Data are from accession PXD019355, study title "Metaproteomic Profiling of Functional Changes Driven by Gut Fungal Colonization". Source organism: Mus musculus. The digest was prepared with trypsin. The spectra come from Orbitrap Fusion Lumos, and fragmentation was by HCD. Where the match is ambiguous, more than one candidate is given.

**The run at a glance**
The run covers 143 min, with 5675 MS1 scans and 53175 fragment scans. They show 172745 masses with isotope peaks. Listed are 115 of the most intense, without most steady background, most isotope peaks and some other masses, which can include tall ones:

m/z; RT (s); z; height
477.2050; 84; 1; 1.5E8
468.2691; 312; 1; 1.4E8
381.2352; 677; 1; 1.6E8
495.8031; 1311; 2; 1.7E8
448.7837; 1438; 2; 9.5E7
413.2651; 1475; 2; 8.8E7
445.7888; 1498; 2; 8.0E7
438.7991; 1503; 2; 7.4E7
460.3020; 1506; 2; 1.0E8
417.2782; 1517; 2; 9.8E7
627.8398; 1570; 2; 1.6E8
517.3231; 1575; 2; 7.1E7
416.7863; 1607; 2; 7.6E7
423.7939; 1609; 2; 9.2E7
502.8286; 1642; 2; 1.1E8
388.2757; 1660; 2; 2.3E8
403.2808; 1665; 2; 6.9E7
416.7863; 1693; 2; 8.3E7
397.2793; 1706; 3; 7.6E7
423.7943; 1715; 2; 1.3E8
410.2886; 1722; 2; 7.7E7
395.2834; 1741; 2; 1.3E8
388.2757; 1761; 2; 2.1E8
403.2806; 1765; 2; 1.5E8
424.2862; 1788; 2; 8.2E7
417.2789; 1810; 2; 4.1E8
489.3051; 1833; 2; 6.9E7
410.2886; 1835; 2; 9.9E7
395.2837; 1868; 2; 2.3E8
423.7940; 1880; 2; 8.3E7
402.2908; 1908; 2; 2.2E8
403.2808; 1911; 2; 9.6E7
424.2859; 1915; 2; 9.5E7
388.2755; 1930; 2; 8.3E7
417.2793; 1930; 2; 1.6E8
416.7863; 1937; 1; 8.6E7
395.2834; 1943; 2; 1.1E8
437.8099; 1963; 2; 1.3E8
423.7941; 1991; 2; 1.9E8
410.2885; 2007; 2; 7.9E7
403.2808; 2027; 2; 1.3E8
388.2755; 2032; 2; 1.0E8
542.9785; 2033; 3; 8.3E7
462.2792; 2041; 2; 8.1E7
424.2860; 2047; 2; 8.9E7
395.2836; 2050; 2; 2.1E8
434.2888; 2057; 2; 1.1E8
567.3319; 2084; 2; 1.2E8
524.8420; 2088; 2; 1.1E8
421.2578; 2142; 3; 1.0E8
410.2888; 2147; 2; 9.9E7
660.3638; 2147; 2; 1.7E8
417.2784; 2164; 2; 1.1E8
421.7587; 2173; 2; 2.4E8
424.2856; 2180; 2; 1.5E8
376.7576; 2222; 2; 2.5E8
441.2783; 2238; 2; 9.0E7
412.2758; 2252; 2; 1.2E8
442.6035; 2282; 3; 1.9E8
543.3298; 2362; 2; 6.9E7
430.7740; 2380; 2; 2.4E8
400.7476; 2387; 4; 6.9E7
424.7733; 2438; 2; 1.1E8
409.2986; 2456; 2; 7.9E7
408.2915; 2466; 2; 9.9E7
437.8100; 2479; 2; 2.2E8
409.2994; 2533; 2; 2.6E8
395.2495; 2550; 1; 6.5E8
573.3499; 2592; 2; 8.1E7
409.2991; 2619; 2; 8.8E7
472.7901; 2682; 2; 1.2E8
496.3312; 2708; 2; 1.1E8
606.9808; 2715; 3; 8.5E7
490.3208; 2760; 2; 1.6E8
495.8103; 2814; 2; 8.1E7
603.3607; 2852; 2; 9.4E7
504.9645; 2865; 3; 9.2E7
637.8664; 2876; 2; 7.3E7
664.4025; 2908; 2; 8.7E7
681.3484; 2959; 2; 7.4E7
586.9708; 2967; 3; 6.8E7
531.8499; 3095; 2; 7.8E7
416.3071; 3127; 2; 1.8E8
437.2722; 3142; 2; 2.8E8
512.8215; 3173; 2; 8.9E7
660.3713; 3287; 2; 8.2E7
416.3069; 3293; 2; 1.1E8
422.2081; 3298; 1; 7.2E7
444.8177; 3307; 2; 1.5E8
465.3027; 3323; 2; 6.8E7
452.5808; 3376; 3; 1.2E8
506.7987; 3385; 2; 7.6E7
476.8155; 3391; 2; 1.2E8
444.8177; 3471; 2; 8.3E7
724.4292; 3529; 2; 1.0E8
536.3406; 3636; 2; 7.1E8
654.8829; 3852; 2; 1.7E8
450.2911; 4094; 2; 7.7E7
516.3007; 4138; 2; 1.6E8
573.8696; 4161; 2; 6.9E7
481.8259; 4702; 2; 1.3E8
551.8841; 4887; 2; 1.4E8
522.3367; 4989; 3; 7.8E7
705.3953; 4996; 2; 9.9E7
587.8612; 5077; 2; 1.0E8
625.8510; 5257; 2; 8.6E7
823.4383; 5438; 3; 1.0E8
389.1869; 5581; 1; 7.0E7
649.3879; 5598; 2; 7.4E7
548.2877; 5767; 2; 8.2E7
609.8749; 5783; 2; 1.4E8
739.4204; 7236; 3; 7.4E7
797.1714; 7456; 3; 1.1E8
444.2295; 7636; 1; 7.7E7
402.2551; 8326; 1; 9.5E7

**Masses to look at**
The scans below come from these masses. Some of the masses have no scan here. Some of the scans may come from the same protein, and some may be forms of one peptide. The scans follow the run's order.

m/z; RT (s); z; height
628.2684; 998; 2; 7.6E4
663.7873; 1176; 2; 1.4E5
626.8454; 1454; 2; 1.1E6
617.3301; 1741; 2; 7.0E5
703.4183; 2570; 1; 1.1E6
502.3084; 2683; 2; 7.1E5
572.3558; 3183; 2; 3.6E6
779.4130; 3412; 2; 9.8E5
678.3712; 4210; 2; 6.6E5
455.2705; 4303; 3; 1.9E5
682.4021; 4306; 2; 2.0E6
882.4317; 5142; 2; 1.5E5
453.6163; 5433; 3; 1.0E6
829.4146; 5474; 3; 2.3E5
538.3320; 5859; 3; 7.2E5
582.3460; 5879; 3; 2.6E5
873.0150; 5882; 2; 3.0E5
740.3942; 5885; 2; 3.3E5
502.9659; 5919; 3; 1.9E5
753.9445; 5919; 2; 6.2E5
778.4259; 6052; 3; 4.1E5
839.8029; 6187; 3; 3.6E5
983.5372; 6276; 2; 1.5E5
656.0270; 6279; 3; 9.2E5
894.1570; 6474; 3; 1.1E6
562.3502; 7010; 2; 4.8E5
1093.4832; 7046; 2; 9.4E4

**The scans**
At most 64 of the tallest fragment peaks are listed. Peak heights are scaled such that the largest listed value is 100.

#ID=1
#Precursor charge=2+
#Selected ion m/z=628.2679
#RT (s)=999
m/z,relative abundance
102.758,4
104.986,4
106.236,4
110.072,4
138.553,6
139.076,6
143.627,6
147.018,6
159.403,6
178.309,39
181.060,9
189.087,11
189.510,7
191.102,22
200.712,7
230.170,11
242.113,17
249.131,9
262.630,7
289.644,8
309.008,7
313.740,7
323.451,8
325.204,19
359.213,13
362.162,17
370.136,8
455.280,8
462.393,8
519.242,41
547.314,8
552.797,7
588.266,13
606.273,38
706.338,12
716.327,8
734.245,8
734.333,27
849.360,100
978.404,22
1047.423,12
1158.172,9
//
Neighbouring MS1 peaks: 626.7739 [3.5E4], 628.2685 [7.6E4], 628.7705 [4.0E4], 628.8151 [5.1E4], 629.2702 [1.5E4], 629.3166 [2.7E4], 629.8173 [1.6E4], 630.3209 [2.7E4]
Peak labels: y2 at 191.102, b1 at 359.213, b2 at 519.242, b3 at 606.273, b4 at 734.333, b5 at 849.360, b6 at 978.404, b3-H2O at 588.266, b4-H2O at 716.327, b7-H2O at 1047.423, a4 at 706.338, internal-ST at 189.087, intact tag at 230.170
Proposed peptide: (tmt)-EC(cam)SQDESTA
How sure: 99%

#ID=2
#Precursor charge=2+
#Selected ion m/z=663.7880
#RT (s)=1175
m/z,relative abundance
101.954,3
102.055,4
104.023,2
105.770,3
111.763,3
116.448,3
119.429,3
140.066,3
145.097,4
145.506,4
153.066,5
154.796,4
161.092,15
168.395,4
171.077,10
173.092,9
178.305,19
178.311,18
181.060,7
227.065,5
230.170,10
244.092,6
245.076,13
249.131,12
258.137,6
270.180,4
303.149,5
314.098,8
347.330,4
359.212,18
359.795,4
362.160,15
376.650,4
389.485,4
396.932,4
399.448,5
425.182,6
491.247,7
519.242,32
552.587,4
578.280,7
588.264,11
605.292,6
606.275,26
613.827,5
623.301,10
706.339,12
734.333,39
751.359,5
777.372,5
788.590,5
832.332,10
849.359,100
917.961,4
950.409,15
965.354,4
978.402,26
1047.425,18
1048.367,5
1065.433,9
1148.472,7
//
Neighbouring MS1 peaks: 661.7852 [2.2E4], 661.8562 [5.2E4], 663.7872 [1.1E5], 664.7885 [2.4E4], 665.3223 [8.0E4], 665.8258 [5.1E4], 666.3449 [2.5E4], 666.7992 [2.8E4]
Compared with scan 1, the neutral mass is about 71.04 Da heavier. Recurring here: scan 1's b1, b2, b3, b4, b5 and b6.
Peak labels: y2 at 161.092, b1 at 359.212, b2 at 519.242, b3 at 606.275, b4 at 734.333, b5 at 849.359, b6 at 978.402, b7 at 1065.433, b3-H2O at 588.264, b5-NH3 at 832.332, b7-H2O at 1047.425, b8-H2O at 1148.472, a2 at 491.247, a3 at 578.280, a4 at 706.339, a6 at 950.409, internal-TA-CO at 145.097, internal-TA at 173.092, internal-DE-H2O at 227.065, internal-QD at 244.092, internal-DE at 245.076, Imm-E at 102.055, intact tag at 230.170
Proposed peptide: (tmt)-EC(cam)SQDESTAA
How sure: 99%

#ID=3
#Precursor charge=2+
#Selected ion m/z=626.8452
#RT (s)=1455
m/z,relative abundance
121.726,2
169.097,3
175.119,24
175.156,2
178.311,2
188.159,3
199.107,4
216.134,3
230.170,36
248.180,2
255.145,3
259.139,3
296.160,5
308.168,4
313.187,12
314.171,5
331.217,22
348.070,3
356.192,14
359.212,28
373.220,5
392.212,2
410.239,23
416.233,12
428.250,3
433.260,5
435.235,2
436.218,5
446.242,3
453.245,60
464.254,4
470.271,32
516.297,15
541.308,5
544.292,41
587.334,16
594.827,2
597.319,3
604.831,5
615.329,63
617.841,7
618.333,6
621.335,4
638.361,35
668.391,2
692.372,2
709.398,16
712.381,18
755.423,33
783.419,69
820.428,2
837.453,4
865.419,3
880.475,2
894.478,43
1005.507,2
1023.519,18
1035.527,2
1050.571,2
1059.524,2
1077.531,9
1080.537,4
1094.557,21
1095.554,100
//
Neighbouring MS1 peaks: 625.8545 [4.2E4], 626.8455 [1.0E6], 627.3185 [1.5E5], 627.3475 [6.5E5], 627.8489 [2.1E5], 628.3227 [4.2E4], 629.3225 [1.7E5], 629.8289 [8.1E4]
Peak labels: y1 at 175.119, y3 at 373.220, y4 at 470.271, y5 at 541.308, y6 at 638.361, y7 at 709.398, y8 at 837.453, y9 at 894.478, b1 at 359.212, b2 at 416.233, b3 at 544.292, b4 at 615.329, b5 at 712.381, b6 at 783.419, b7 at 880.475, y2-NH3 at 259.139, y3-NH3 at 356.192, y4-NH3 at 453.245, y6-NH3 at 621.335, y7-NH3 at 692.372, y8-NH3 at 820.428, b4-H2O at 597.319, a1 at 331.217, a3 at 516.297, a4 at 587.334, a6 at 755.423, precursor-H2O++ at 617.841, precursor-NH3++ at 618.333, internal-AP at 169.097, internal-PT at 199.107, internal-PPT at 296.160, intact tag at 230.170
Proposed peptide: (tmt)-EGQAPAPPTR
How sure: 99%

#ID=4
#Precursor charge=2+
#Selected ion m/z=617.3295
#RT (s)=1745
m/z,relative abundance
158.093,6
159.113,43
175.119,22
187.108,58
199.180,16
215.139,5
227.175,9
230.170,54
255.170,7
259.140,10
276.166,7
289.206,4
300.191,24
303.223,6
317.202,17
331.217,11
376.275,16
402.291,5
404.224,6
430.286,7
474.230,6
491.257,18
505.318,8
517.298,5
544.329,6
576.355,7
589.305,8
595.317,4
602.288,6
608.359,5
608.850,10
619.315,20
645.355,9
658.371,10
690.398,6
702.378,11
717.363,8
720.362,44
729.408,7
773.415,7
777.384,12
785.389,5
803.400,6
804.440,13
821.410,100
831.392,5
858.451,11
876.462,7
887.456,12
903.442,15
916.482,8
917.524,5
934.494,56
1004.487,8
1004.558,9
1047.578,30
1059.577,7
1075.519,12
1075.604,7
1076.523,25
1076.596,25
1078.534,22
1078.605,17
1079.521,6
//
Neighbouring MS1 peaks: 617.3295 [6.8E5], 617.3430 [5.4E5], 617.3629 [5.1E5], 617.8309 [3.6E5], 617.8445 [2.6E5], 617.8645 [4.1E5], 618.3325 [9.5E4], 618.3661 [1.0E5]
Peak labels: y1 at 175.119, y2 at 276.166, y6 at 589.305, y7 at 717.363, y8 at 903.442, b1 at 331.217, b2 at 517.298, b3 at 645.355, b4 at 702.378, b5 at 773.415, b6 at 887.456, y1-NH3 at 158.093, y2-NH3 at 259.140, a1 at 303.223, intact tag at 230.170
Proposed peptide: (tmt)-TWQGANATR
How sure: 90%

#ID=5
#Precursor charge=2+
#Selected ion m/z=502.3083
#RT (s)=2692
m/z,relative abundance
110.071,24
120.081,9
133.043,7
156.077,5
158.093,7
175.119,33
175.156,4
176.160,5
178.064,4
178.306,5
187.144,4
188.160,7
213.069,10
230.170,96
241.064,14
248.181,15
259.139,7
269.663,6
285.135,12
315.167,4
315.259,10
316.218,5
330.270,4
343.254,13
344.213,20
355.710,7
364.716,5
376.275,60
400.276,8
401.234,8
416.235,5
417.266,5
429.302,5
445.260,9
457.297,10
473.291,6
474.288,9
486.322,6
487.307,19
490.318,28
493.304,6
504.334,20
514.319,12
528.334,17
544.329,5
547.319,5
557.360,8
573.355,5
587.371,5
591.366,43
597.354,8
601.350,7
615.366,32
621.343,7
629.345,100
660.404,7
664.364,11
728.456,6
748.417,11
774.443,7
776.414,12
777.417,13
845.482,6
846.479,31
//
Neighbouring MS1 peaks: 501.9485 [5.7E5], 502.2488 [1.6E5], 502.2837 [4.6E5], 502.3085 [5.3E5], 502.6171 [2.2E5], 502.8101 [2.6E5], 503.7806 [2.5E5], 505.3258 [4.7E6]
Peak labels: y1 at 175.119, y5 at 547.319, y6 at 660.404, b1 at 344.213, b2 at 457.297, b3 at 528.334, b4 at 615.366, b5 at 728.456, y1-NH3 at 158.093, y2-NH3 at 259.139, b4-H2O at 597.354, a1 at 316.218, a2 at 429.302, a4 at 587.371, precursor-H2O++ at 493.304, intact tag at 230.170
Proposed peptide: (tmt)-NLASITR
How sure: 98%
Apparently also in the isolation window: (tmt)-LGNDFHTNK(tmt) (3+), giving y1 at 376.275, b2 at 400.276, y2 at 490.318, b3 at 514.319, y3 at 591.366, b4 at 629.345, b5 at 776.414

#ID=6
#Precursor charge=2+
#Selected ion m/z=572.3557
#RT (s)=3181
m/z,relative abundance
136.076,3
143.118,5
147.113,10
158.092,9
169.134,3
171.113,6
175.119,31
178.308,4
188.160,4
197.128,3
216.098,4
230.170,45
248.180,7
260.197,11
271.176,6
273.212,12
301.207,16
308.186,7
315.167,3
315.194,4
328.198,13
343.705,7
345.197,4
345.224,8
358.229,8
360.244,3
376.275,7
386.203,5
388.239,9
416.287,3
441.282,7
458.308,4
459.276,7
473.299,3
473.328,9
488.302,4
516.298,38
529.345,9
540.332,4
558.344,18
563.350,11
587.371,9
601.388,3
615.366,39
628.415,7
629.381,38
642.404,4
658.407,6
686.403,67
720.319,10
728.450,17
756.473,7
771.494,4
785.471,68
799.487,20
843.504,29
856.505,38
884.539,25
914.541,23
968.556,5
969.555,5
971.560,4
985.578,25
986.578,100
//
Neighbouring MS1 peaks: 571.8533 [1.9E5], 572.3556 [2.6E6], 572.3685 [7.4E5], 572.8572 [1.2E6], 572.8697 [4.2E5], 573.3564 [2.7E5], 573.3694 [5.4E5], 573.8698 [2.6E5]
Peak labels: y1 at 175.119, y3 at 345.224, y4 at 458.308, y5 at 529.345, y6 at 628.415, y7 at 756.473, y8 at 843.504, b1 at 301.207, b2 at 388.239, b3 at 516.298, b4 at 615.366, b5 at 686.403, b6 at 799.487, b7 at 856.505, y1-NH3 at 158.092, y2-NH3 at 271.176, y3-NH3 at 328.198, y4-NH3 at 441.282, a1 at 273.212, a2 at 360.244, a3 at 488.302, a4 at 587.371, a5 at 658.407, a6 at 771.494, precursor-H2O++ at 563.350, internal-VA-CO at 143.118, internal-VA at 171.113, internal-SQ at 216.098, internal-SQV at 315.167, internal-SQVA at 386.203, intact tag at 230.170
Proposed peptide: (tmt)-ASQVAIGIR
How sure: 99%

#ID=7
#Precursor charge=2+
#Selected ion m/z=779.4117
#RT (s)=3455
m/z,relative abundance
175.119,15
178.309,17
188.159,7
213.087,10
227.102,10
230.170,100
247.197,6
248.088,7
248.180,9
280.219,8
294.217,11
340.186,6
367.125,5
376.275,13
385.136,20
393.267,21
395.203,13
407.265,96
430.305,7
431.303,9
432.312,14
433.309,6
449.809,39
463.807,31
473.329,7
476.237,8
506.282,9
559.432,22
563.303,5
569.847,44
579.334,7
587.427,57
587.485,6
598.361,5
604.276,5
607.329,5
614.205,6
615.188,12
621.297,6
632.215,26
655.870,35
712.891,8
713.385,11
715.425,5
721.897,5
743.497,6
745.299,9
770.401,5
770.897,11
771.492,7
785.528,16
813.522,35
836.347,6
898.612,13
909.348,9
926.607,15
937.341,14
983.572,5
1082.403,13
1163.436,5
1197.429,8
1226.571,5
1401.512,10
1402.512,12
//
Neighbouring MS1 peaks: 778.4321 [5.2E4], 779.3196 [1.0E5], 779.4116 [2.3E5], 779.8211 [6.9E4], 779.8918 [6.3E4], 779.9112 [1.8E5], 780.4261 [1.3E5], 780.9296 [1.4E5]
Peak labels: y2 at 248.088, y6 at 632.215, y7 at 745.299, b1 at 587.427, b3 at 813.522, b4 at 926.607, b6++ at 569.847, b7++ at 598.361, b8++ at 655.870, b9++ at 712.891, y6-H2O at 614.205, y6-NH3 at 615.188, a1 at 559.432, a3 at 785.528, a4 at 898.612, precursor-H2O++ at 770.401, precursor-NH3++ at 770.897, internal-PEL at 340.186, internal-PDGD at 385.136, intact tag at 230.170
Proposed peptide: (tmt)-K(tmt)PELPDGDND
How sure: 99%

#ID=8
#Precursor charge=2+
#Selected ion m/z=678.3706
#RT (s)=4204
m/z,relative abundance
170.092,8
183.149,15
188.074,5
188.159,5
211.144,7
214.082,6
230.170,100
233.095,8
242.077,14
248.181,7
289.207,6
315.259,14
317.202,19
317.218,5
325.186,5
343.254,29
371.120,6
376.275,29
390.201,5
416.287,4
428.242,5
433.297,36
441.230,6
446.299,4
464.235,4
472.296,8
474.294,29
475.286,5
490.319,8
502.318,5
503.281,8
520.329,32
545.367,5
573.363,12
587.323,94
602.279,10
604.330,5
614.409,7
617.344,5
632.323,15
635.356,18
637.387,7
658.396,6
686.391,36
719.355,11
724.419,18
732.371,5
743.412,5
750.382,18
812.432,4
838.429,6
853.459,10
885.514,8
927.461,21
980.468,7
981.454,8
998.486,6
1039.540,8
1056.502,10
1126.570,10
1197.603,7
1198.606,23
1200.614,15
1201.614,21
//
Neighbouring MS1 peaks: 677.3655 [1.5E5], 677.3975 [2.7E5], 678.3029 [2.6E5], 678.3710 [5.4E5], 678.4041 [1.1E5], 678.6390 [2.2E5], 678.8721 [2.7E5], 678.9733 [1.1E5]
Peak labels: y1 at 376.275, y2 at 490.319, y3 at 637.387, y4 at 724.419, y5 at 853.459, y6 at 1039.540, b1 at 317.202, b2 at 503.281, b3 at 632.323, b4 at 719.355, b6 at 980.468, a1 at 289.207, a2 at 475.286, a3 at 604.330, intact tag at 230.170
Proposed peptide: (tmt)-SWESFNK(tmt)
How sure: 99%

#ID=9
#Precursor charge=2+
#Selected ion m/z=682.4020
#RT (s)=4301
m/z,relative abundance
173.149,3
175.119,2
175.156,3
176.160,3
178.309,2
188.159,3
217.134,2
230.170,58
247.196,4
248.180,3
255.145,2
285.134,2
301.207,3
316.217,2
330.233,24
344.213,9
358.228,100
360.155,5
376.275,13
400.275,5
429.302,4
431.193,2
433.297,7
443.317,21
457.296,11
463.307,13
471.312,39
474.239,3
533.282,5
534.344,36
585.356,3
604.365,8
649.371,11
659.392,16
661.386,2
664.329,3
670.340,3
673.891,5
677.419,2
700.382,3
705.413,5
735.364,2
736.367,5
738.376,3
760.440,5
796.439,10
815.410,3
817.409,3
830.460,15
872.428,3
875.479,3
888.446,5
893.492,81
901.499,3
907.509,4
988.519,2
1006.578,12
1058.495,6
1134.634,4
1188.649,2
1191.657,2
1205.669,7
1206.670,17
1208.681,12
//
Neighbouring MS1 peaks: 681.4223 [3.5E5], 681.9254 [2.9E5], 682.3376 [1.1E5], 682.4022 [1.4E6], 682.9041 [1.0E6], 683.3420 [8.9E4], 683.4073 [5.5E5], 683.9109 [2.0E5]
Peak labels: y1 at 376.275, y2 at 463.307, y3 at 534.344, y4 at 649.371, y5 at 796.439, y6 at 893.492, y7 at 1006.578, b1 at 358.228, b2 at 471.312, b5 at 830.460, b6 at 901.499, y6-H2O at 875.479, a1 at 330.233, a2 at 443.317, precursor-NH3++ at 673.891, internal-PFD at 360.155, internal-PFDA at 431.193, intact tag at 230.170
Proposed peptide: (tmt)-QIPFDASK(tmt)
How sure: 99%

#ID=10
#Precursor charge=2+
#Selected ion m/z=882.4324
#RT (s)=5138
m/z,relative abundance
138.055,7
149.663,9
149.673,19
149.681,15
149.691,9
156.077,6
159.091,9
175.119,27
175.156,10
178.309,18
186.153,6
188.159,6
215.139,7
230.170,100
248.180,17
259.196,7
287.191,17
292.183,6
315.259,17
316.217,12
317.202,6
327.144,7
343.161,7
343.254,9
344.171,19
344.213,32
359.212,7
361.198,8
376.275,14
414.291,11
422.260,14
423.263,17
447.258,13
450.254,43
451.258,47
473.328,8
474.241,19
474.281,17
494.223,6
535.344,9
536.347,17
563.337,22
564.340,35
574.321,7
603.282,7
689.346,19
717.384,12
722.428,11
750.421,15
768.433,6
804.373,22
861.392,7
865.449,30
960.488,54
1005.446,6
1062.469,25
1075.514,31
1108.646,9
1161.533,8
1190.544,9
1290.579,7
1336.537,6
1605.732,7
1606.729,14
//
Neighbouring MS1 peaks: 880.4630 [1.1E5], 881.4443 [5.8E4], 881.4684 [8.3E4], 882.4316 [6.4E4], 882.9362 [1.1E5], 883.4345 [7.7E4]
Peak labels: y1 at 175.119, y2 at 361.198, y3 at 474.281, y9 at 960.488, y10 at 1075.514, y11 at 1190.544, b1 at 344.213, b3 at 574.321, b4 at 689.346, b5 at 804.373, b6 at 861.392, b8 at 1005.446, b9 at 1062.469, b10 at 1161.533, b11 at 1290.579, y2-NH3 at 344.171, a1 at 316.217, a2 at 447.258, internal-GGVE at 343.161, Imm-W at 159.091, intact tag at 230.170
Proposed peptide: (tmt)-NMVDDGSGGVEIWR
How sure: 99%

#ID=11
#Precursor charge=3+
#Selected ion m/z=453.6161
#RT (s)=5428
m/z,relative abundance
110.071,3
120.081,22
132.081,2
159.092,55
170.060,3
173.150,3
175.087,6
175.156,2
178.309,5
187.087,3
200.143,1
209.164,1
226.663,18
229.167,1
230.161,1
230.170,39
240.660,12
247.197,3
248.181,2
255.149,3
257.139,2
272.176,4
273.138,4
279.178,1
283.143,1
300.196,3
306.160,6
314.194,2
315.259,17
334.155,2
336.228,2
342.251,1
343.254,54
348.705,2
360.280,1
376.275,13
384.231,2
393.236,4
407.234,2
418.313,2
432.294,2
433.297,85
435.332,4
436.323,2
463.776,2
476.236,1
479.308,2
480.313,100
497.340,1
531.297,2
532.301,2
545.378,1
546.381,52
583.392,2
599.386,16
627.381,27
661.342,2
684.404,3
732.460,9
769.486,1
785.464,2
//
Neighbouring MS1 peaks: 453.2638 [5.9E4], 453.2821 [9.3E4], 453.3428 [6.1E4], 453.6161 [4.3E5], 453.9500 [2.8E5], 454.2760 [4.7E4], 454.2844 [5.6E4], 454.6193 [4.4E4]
Peak labels: y1 at 376.275, y2 at 433.297, y3 at 546.381, y4 at 732.460, b1 at 343.254, b2 at 480.313, b2++ at 240.660, b3 at 627.381, b3++ at 314.194, b4++ at 407.234, b5++ at 463.776, a1 at 315.259, a3 at 599.386, internal-FW-CO at 306.160, internal-FW at 334.155, Imm-H at 110.071, Imm-F at 120.081, Imm-W at 159.092, intact tag at 230.170
Proposed peptide: (tmt)-LHFWLGK(tmt)
How sure: 99%

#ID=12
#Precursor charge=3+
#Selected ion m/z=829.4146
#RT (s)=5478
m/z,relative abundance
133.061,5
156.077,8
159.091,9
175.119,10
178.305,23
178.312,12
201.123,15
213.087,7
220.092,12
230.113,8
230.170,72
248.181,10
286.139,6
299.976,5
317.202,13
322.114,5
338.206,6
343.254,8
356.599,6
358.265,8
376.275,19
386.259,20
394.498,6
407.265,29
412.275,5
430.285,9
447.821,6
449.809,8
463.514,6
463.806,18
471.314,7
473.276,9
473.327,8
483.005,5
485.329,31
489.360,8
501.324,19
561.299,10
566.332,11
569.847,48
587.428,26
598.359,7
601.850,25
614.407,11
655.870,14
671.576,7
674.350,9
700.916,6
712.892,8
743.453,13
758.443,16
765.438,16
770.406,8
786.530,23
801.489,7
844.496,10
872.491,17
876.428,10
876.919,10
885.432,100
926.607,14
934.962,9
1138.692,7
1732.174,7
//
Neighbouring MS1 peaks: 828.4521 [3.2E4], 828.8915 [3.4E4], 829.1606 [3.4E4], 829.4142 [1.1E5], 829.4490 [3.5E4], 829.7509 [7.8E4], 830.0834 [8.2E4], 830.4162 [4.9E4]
Against scan 7, this peptide measures about 928.41 Da heavier. Shared peaks include that scan's b1, b4, b6++, b7++, b8++ and b9++.
Peak labels: y1 at 133.061, y2 at 220.092, b1 at 587.428, b3++ at 407.265, b4 at 926.607, b4++ at 463.806, b6 at 1138.692, b6++ at 569.847, b7++ at 598.359, b8++ at 655.870, b9++ at 712.892, b10++ at 770.406, b12++ at 885.432, b13++ at 934.962, b12-H2O++ at 876.428, b12-NH3++ at 876.919, internal-VAD at 286.139, intact tag at 230.170
Proposed peptide: (tmt)-K(tmt)PELPDGDNDDDVVADISN
How sure: 99%

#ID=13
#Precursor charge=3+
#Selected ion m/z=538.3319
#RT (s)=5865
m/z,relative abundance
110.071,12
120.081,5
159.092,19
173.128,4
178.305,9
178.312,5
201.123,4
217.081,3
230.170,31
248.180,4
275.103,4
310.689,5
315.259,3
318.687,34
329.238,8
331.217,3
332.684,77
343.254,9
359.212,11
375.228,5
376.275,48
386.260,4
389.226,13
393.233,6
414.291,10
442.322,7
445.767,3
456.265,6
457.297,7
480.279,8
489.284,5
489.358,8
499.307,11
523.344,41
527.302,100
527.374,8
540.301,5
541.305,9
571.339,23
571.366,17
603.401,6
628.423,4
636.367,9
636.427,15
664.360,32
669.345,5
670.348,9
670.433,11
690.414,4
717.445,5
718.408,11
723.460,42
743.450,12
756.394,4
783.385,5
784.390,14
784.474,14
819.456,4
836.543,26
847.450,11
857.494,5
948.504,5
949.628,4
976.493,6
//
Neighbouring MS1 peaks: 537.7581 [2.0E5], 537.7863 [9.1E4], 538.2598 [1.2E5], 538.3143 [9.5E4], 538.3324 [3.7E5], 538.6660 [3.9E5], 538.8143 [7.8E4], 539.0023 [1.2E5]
Peak labels: y1 at 376.275, y2 at 523.344, y3 at 636.427, y4 at 723.460, y5 at 836.543, y6 at 949.628, b1 at 359.212, b2 at 456.265, b3 at 527.302, b4 at 664.360, b4++ at 332.684, b5++ at 389.226, b6++ at 445.767, b7++ at 489.284, b7-H2O++ at 480.279, a1 at 331.217, a3 at 499.307, a4 at 636.367, internal-LS-CO at 173.128, internal-LS at 201.123, Imm-H at 110.071, Imm-F at 120.081, intact tag at 230.170
Proposed peptide: (tmt)-EPAHLLSLFK(tmt)
How sure: 99%

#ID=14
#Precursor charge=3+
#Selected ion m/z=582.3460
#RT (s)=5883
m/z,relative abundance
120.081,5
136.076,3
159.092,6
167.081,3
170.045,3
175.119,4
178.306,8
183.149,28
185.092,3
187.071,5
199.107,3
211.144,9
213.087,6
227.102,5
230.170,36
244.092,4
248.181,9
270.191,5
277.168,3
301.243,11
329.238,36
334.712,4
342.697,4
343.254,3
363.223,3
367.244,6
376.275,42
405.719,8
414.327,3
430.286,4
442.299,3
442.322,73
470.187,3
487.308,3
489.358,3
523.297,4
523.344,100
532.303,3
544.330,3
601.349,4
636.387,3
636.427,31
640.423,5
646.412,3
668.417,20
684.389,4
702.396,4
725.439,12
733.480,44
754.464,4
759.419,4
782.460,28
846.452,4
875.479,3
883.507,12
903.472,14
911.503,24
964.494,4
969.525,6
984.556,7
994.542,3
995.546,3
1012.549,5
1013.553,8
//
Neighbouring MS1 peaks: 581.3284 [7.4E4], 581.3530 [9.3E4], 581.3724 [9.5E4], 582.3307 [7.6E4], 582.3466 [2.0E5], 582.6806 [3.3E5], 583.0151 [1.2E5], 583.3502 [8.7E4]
Peak labels: y1 at 376.275, y2 at 523.344, y3 at 636.427, y4 at 733.480, y4++ at 367.244, b1 at 329.238, b2 at 442.322, b4 at 668.417, b5 at 725.439, b6 at 782.460, b7 at 911.503, b8 at 1012.549, b8-H2O at 994.542, a1 at 301.243, a2 at 414.327, a4 at 640.423, a6 at 754.464, a7 at 883.507, a8 at 984.556, internal-LP-CO at 183.149, internal-EG at 187.071, internal-TP at 199.107, internal-LP at 211.144, internal-PE at 227.102, internal-EGG at 244.092, internal-PEGGE at 470.187, Imm-F at 120.081, intact tag at 230.170, b8-H2O iso1 at 995.546
Proposed peptide: (tmt)-VLPEGGETPIFK(tmt)
How sure: 95%

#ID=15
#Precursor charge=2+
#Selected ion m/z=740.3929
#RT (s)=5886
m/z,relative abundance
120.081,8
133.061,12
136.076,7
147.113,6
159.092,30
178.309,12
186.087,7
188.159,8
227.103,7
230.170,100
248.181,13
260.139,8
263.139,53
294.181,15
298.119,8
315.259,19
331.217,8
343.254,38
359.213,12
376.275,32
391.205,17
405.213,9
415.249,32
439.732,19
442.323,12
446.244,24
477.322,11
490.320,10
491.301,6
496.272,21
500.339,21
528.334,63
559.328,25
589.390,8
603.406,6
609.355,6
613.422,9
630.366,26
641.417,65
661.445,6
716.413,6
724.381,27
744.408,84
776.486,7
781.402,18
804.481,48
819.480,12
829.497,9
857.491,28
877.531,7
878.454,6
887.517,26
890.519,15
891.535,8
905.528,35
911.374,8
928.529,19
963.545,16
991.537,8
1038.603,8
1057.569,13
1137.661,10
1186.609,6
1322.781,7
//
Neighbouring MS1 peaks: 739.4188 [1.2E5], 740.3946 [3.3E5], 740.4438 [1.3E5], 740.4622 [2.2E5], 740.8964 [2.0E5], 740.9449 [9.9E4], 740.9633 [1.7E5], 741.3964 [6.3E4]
Peak labels: y1 at 133.061, b2 at 415.249, b3 at 528.334, b4 at 641.417, b5 at 804.481, b6 at 905.528, y2-H2O at 186.087, b6-H2O at 887.517, a3 at 500.339, a4 at 613.422, a5 at 776.486, a6 at 877.531, Imm-Y at 136.076, Imm-W at 159.092, intact tag at 230.170
Proposed peptide: (tmt)-GQIIYTWQGAN
How sure: 99%

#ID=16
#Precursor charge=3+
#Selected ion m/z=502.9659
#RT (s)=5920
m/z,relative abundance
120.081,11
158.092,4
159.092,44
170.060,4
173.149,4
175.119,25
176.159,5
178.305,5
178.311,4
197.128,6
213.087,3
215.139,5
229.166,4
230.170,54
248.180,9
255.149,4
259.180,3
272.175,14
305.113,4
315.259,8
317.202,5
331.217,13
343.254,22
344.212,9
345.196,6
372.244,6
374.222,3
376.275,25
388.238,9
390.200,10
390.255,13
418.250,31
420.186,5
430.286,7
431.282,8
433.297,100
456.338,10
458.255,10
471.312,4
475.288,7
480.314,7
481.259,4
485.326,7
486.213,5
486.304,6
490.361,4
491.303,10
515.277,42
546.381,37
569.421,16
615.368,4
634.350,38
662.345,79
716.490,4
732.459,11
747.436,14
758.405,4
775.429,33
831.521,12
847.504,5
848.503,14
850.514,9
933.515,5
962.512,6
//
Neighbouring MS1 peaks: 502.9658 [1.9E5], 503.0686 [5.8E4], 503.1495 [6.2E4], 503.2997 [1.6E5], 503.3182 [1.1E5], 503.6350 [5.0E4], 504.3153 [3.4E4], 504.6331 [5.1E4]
Peak labels: y1 at 376.275, y2 at 433.297, y3 at 546.381, y4 at 732.459, b1 at 344.212, b2 at 458.255, b3 at 515.277, b4 at 662.345, b5 at 775.429, b5-NH3 at 758.405, a4 at 634.350, a5 at 747.436, Imm-F at 120.081, Imm-W at 159.092, intact tag at 230.170
Proposed peptide: (tmt)-NNGFIWIGK(tmt)
How sure: 99%

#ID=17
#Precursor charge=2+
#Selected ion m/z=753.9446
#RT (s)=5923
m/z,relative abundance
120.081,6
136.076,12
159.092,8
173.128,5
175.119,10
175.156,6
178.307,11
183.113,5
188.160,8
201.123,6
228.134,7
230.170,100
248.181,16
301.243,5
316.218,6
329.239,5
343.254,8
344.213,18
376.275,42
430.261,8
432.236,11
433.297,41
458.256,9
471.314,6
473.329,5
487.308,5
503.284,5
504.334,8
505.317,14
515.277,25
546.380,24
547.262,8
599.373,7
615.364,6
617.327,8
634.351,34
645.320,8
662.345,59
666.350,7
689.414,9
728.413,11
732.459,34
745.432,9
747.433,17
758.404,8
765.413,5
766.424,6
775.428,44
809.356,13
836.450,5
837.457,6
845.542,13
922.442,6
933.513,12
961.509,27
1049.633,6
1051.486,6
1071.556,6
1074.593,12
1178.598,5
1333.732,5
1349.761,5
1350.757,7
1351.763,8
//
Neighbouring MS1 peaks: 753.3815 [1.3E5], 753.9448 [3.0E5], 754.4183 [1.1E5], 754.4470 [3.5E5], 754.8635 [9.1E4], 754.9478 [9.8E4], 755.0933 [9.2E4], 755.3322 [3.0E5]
The same neutral mass as scan 16, in a different charge state and at about the same time. Recurring here: scan 16's b2, b3, b4, b5, y1, y2, y3 and y4.
Peak labels: y1 at 376.275, y2 at 433.297, y3 at 546.380, y4 at 732.459, y5 at 845.542, y7 at 1049.633, b1 at 344.213, b2 at 458.256, b3 at 515.277, b4 at 662.345, b5 at 775.428, b6 at 961.509, b7 at 1074.593, b4-NH3 at 645.320, b5-NH3 at 758.404, a1 at 316.218, a2 at 430.261, a4 at 634.351, a5 at 747.433, a6 at 933.513, precursor-NH3++ at 745.432, Imm-F at 120.081, Imm-W at 159.092, intact tag at 230.170
Proposed peptide: (tmt)-NNGFIWIGK(tmt)
How sure: 99%
Apparently also in the isolation window: (tmt)-LQQELDDATVDLGQQK(tmt) (3+), giving b2 at 471.314, y2 at 504.334, b3 at 599.373, y4 at 689.414, b4 at 728.413, b7 at 1071.556

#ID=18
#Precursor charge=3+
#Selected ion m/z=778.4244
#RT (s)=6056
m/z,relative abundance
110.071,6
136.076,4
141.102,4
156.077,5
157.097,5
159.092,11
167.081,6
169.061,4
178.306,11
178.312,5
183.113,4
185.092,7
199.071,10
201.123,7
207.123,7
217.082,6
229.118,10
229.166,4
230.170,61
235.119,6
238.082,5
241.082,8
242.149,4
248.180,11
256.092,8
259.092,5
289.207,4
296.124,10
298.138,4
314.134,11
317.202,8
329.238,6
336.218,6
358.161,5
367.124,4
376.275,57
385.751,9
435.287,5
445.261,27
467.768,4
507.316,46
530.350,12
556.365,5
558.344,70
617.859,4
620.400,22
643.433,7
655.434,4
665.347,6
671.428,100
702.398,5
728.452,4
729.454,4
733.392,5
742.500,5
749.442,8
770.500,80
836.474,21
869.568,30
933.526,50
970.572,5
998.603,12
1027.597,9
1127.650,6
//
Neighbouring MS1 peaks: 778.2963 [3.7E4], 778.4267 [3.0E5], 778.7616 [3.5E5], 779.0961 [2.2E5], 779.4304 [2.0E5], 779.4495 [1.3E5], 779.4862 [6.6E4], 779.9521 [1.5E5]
Peak labels: y1 at 376.275, y2 at 507.316, y3 at 620.400, y4 at 749.442, y5 at 836.474, y6 at 933.526, b1 at 317.202, b2 at 445.261, b3 at 558.344, b4 at 671.428, b5 at 770.500, b6 at 869.568, b7 at 998.603, b8 at 1127.650, a1 at 289.207, a3 at 530.350, a4 at 643.433, a5 at 742.500, internal-PS-CO at 157.097, internal-PS-H2O at 167.081, internal-PS at 185.092, internal-SE-H2O at 199.071, internal-VE-CO at 201.123, internal-SE at 217.082, internal-VE at 229.118, internal-EE-H2O at 241.082, internal-QL at 242.149, internal-EE at 259.092, internal-SEP-H2O at 296.124, internal-SEP at 314.134, internal-VEE at 358.161, intact tag at 230.170
Proposed peptide: (tmt)-SQLIVVEEGSEPSELMK(tmt)
How sure: 99%

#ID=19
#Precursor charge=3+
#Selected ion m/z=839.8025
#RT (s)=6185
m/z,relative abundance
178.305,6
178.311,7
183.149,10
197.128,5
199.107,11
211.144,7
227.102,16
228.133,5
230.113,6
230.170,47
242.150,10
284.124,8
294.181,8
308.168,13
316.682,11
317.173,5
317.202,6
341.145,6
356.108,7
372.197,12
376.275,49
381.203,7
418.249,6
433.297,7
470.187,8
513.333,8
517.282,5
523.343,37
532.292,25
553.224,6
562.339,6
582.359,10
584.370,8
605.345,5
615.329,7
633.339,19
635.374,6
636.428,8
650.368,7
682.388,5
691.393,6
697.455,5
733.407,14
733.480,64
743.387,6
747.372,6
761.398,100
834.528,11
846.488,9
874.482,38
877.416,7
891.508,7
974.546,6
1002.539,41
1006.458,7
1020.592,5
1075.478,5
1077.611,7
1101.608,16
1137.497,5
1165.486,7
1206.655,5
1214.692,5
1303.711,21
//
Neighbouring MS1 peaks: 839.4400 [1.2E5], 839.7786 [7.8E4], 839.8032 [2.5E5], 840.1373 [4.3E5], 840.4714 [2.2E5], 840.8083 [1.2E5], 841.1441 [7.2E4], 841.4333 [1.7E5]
Against scan 14, this peptide measures about 772.37 Da heavier. Recurring here: scan 14's y1, y2, y3 and y4. Moved by the same mass: that scan's b1 to 1101.608 (b8 here), b2 to 1214.692 (b9 here).
Peak labels: y1 at 376.275, y2 at 523.343, y3 at 636.428, y4 at 733.480, y5 at 834.528, y7 at 1020.592, y8 at 1077.611, y9 at 1206.655, y10 at 1303.711, b1 at 317.202, b2 at 418.249, b3 at 532.292, b4 at 633.339, b5 at 761.398, b6 at 874.482, b7 at 1002.539, b8 at 1101.608, b9 at 1214.692, b4-H2O at 615.329, b5-H2O at 743.387, a4 at 605.345, a5 at 733.407, a6 at 846.488, a7 at 974.546, internal-LP-CO at 183.149, internal-TP at 199.107, internal-LP at 211.144, internal-PE at 227.102, internal-QV at 228.133, internal-TQ at 230.113, internal-QI at 242.150, internal-PEG at 284.124, internal-PEGG at 341.145, internal-PEGGE at 470.187, intact tag at 230.170
Proposed peptide: (tmt)-STNTQIQVLPEGGETPIFK(tmt)
How sure: 99%

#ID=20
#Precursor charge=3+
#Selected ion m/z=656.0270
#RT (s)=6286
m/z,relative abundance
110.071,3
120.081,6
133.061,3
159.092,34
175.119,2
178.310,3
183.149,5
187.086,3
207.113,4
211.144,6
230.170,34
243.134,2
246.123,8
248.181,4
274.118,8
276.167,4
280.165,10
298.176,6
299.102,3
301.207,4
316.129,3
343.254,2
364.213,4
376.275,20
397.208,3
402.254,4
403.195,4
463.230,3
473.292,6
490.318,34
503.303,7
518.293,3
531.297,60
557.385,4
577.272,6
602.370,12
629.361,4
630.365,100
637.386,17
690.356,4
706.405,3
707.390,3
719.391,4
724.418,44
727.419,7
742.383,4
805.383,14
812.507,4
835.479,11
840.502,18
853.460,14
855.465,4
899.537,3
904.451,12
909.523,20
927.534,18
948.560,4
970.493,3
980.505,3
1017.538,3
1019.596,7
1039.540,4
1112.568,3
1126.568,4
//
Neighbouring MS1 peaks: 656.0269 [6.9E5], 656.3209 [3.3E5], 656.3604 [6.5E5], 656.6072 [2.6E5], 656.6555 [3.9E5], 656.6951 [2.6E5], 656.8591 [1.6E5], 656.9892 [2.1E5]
Compared with scan 8, the neutral mass is about 610.33 Da heavier. Recurring here: that scan's y1, y2, y3, y4, y5 and y6. Moved by the same mass: scan 8's b1 to 927.534 (b7 here).
Peak labels: y1 at 376.275, y2 at 490.318, y3 at 637.386, y4 at 724.418, y5 at 853.460, y6 at 1039.540, y7 at 1126.568, b1 at 301.207, b2 at 402.254, b3 at 531.297, b4 at 630.365, b5 at 727.419, b6 at 840.502, b7 at 927.534, y2-NH3 at 473.292, y4-H2O at 706.405, y4-NH3 at 707.390, b7-H2O at 909.523, a3 at 503.303, a4 at 602.370, a6 at 812.507, a7 at 899.537, internal-PL-CO at 183.149, internal-PL at 211.144, internal-SW-CO at 246.123, internal-SW at 274.118, internal-PLS-H2O at 280.165, internal-PLS at 298.176, internal-WE at 316.129, Imm-F at 120.081, Imm-W at 159.092, intact tag at 230.170
Proposed peptide: (tmt)-ATEVPLSWESFNK(tmt)
How sure: 99%
Apparently also in the isolation window: (tmt)-LTLYDIAHTPGVAADLSHIETR (4+), giving y1 at 175.119, y2 at 276.167, y4 at 518.293, b3 at 557.385, y6 at 742.383, b5 at 835.479, y7 at 855.465, b6 at 948.560, y8 at 970.493, b7 at 1019.596, y10 at 1112.568

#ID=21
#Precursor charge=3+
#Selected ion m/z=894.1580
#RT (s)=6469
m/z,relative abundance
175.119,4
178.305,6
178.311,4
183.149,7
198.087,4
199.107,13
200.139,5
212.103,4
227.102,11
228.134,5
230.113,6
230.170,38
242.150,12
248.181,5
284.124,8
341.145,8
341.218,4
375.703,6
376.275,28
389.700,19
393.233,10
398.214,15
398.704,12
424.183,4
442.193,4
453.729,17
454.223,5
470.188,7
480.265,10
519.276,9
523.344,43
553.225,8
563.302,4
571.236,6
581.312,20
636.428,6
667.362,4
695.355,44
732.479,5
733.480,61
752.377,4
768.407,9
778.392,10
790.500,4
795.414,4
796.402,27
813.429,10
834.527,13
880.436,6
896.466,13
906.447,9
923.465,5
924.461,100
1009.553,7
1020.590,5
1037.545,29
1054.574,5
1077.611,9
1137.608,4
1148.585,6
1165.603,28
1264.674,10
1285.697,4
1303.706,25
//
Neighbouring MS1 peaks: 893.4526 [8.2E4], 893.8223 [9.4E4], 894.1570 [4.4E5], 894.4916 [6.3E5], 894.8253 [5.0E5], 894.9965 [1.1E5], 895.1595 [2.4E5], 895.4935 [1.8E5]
Relative to scan 19, the neutral mass is about 163.07 Da heavier. Shared peaks include that scan's y1, y2, y3, y4, y5, y7, y8 and y10. Moved by the same mass: scan 19's b1 to 480.265 (b2 here), b2 to 581.312 (b3 here), b3 to 695.355 (b4 here), b4 to 796.402 (b5 here), b5 to 924.461 (b6 here).
Peak labels: y1 at 376.275, y2 at 523.344, y3 at 636.428, y4 at 733.480, y5 at 834.527, y7 at 1020.590, y8 at 1077.611, y10 at 1303.706, b1 at 393.233, b2 at 480.265, b3 at 581.312, b4 at 695.355, b5 at 796.402, b6 at 924.461, b7 at 1037.545, b8 at 1165.603, b9 at 1264.674, y10-H2O at 1285.697, b3-H2O at 563.302, b5-H2O at 778.392, b6-H2O at 906.447, b8-NH3 at 1148.585, a4 at 667.362, a5 at 768.407, a6 at 896.466, a7 at 1009.553, a8 at 1137.608, internal-TP at 199.107, internal-QV-CO at 200.139, internal-TQ-H2O at 212.103, internal-PE at 227.102, internal-QV at 228.134, internal-TQ at 230.113, internal-QI at 242.150, internal-PEG at 284.124, internal-PEGG at 341.145, internal-IQV at 341.218, internal-PEGGE at 470.188, internal-PEGGET at 571.236, intact tag at 230.170
Proposed peptide: (tmt)-YSTNTQIQVLPEGGETPIFK(tmt)
How sure: 99%

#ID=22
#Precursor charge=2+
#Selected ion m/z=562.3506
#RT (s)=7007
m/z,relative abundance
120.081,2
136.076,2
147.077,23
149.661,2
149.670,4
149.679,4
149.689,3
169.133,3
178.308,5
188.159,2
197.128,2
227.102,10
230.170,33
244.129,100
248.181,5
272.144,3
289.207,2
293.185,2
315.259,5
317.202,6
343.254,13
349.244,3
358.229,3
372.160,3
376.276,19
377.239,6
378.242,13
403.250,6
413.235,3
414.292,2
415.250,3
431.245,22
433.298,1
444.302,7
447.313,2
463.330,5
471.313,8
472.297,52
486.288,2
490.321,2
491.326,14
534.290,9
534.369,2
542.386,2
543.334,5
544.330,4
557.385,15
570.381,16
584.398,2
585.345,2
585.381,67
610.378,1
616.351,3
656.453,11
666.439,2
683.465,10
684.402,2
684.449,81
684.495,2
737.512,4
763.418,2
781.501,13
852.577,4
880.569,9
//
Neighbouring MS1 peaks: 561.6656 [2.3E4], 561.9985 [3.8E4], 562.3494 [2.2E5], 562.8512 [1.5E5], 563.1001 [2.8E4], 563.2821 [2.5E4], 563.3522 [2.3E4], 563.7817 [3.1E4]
Peak labels: y1 at 147.077, y2 at 244.129, b1 at 343.254, b2 at 472.297, b3 at 585.381, b4 at 684.449, b5 at 781.501, b6 at 880.569, y2-NH3 at 227.102, b4-H2O at 666.439, a1 at 315.259, a2 at 444.302, a3 at 557.385, a4 at 656.453, a6 at 852.577, internal-VP-CO at 169.133, internal-VP at 197.128, intact tag at 230.170
Proposed peptide: (tmt)-LELVPVPQ
How sure: 99%

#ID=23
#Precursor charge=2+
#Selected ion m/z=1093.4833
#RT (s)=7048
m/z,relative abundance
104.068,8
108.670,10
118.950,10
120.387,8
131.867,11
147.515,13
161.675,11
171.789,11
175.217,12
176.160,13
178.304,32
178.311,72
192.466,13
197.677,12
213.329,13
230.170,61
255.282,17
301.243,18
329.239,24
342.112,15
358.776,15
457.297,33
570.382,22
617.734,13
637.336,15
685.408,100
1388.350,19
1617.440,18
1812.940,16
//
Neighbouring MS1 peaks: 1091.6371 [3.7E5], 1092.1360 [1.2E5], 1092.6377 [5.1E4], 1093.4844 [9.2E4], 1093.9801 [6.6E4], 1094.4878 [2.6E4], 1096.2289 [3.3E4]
Peak labels: y2 at 342.112, b1 at 329.239, b2 at 457.297, b3 at 570.382, b4 at 685.408, a1 at 301.243, intact tag at 230.170
Proposed peptide: (tmt)-VQIDPSSYGEFYGGDC(cam)Y
How sure: 90%

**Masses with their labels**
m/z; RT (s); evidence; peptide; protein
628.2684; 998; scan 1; (tmt)-EC(cam)SQDESTA; Scin
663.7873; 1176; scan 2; (tmt)-EC(cam)SQDESTAA; Scin
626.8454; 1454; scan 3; (tmt)-EGQAPAPPTR; Scin
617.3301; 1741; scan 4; (tmt)-TWQGANATR; Scin
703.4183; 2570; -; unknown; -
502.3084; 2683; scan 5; (tmt)-NLASITR; Scin
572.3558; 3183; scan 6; (tmt)-ASQVAIGIR; Scin
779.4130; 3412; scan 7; (tmt)-K(tmt)PELPDGDND; Scin
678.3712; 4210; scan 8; (tmt)-SWESFNK(tmt); Scin
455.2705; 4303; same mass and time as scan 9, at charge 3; (tmt)-QIPFDASK(tmt); Scin
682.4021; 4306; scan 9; (tmt)-QIPFDASK(tmt); Scin
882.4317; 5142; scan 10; (tmt)-NMVDDGSGGVEIWR; Scin
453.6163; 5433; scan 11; (tmt)-LHFWLGK(tmt); Scin (or a close relative)
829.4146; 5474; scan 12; (tmt)-K(tmt)PELPDGDNDDDVVADISN; Scin
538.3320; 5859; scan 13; (tmt)-EPAHLLSLFK(tmt); Scin
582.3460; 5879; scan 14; (tmt)-VLPEGGETPIFK(tmt); Scin (or a close relative)
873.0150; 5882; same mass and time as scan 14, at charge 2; (tmt)-VLPEGGETPIFK(tmt); Scin (or a close relative)
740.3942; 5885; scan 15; (tmt)-GQIIYTWQGAN; Scin
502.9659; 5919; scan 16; (tmt)-NNGFIWIGK(tmt); Scin
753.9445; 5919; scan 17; (tmt)-NNGFIWIGK(tmt); Scin
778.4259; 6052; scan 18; (tmt)-SQLIVVEEGSEPSELMK(tmt); Scin
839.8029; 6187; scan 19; (tmt)-STNTQIQVLPEGGETPIFK(tmt); Scin
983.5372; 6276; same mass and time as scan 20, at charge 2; (tmt)-ATEVPLSWESFNK(tmt); Scin
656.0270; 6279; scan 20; (tmt)-ATEVPLSWESFNK(tmt); Scin
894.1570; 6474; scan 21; (tmt)-YSTNTQIQVLPEGGETPIFK(tmt); Scin
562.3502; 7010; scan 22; (tmt)-LELVPVPQ; Scin
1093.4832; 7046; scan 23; (tmt)-VQIDPSSYGEFYGGDC(cam)Y; Scin

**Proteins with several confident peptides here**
- Scans 1, 2, 3, 4, 5, 6, 7, 8, 9, 10, 11, 12, 13, 14, 15, 16, 17, 18, 19, 20, 21, 22 and 23: 22 peptides of Scinderin (Scin, Q60604). These scans cover residues 27-34, 62-78, 150-162, 190-198, 206-222, 227-245, 322-341, 370-377, 389-402, 409-425, 434-447, 478-487, 502-511, 518-524 and 548-556 of its 715 residues. 2 of the peptides could also come from a close relative.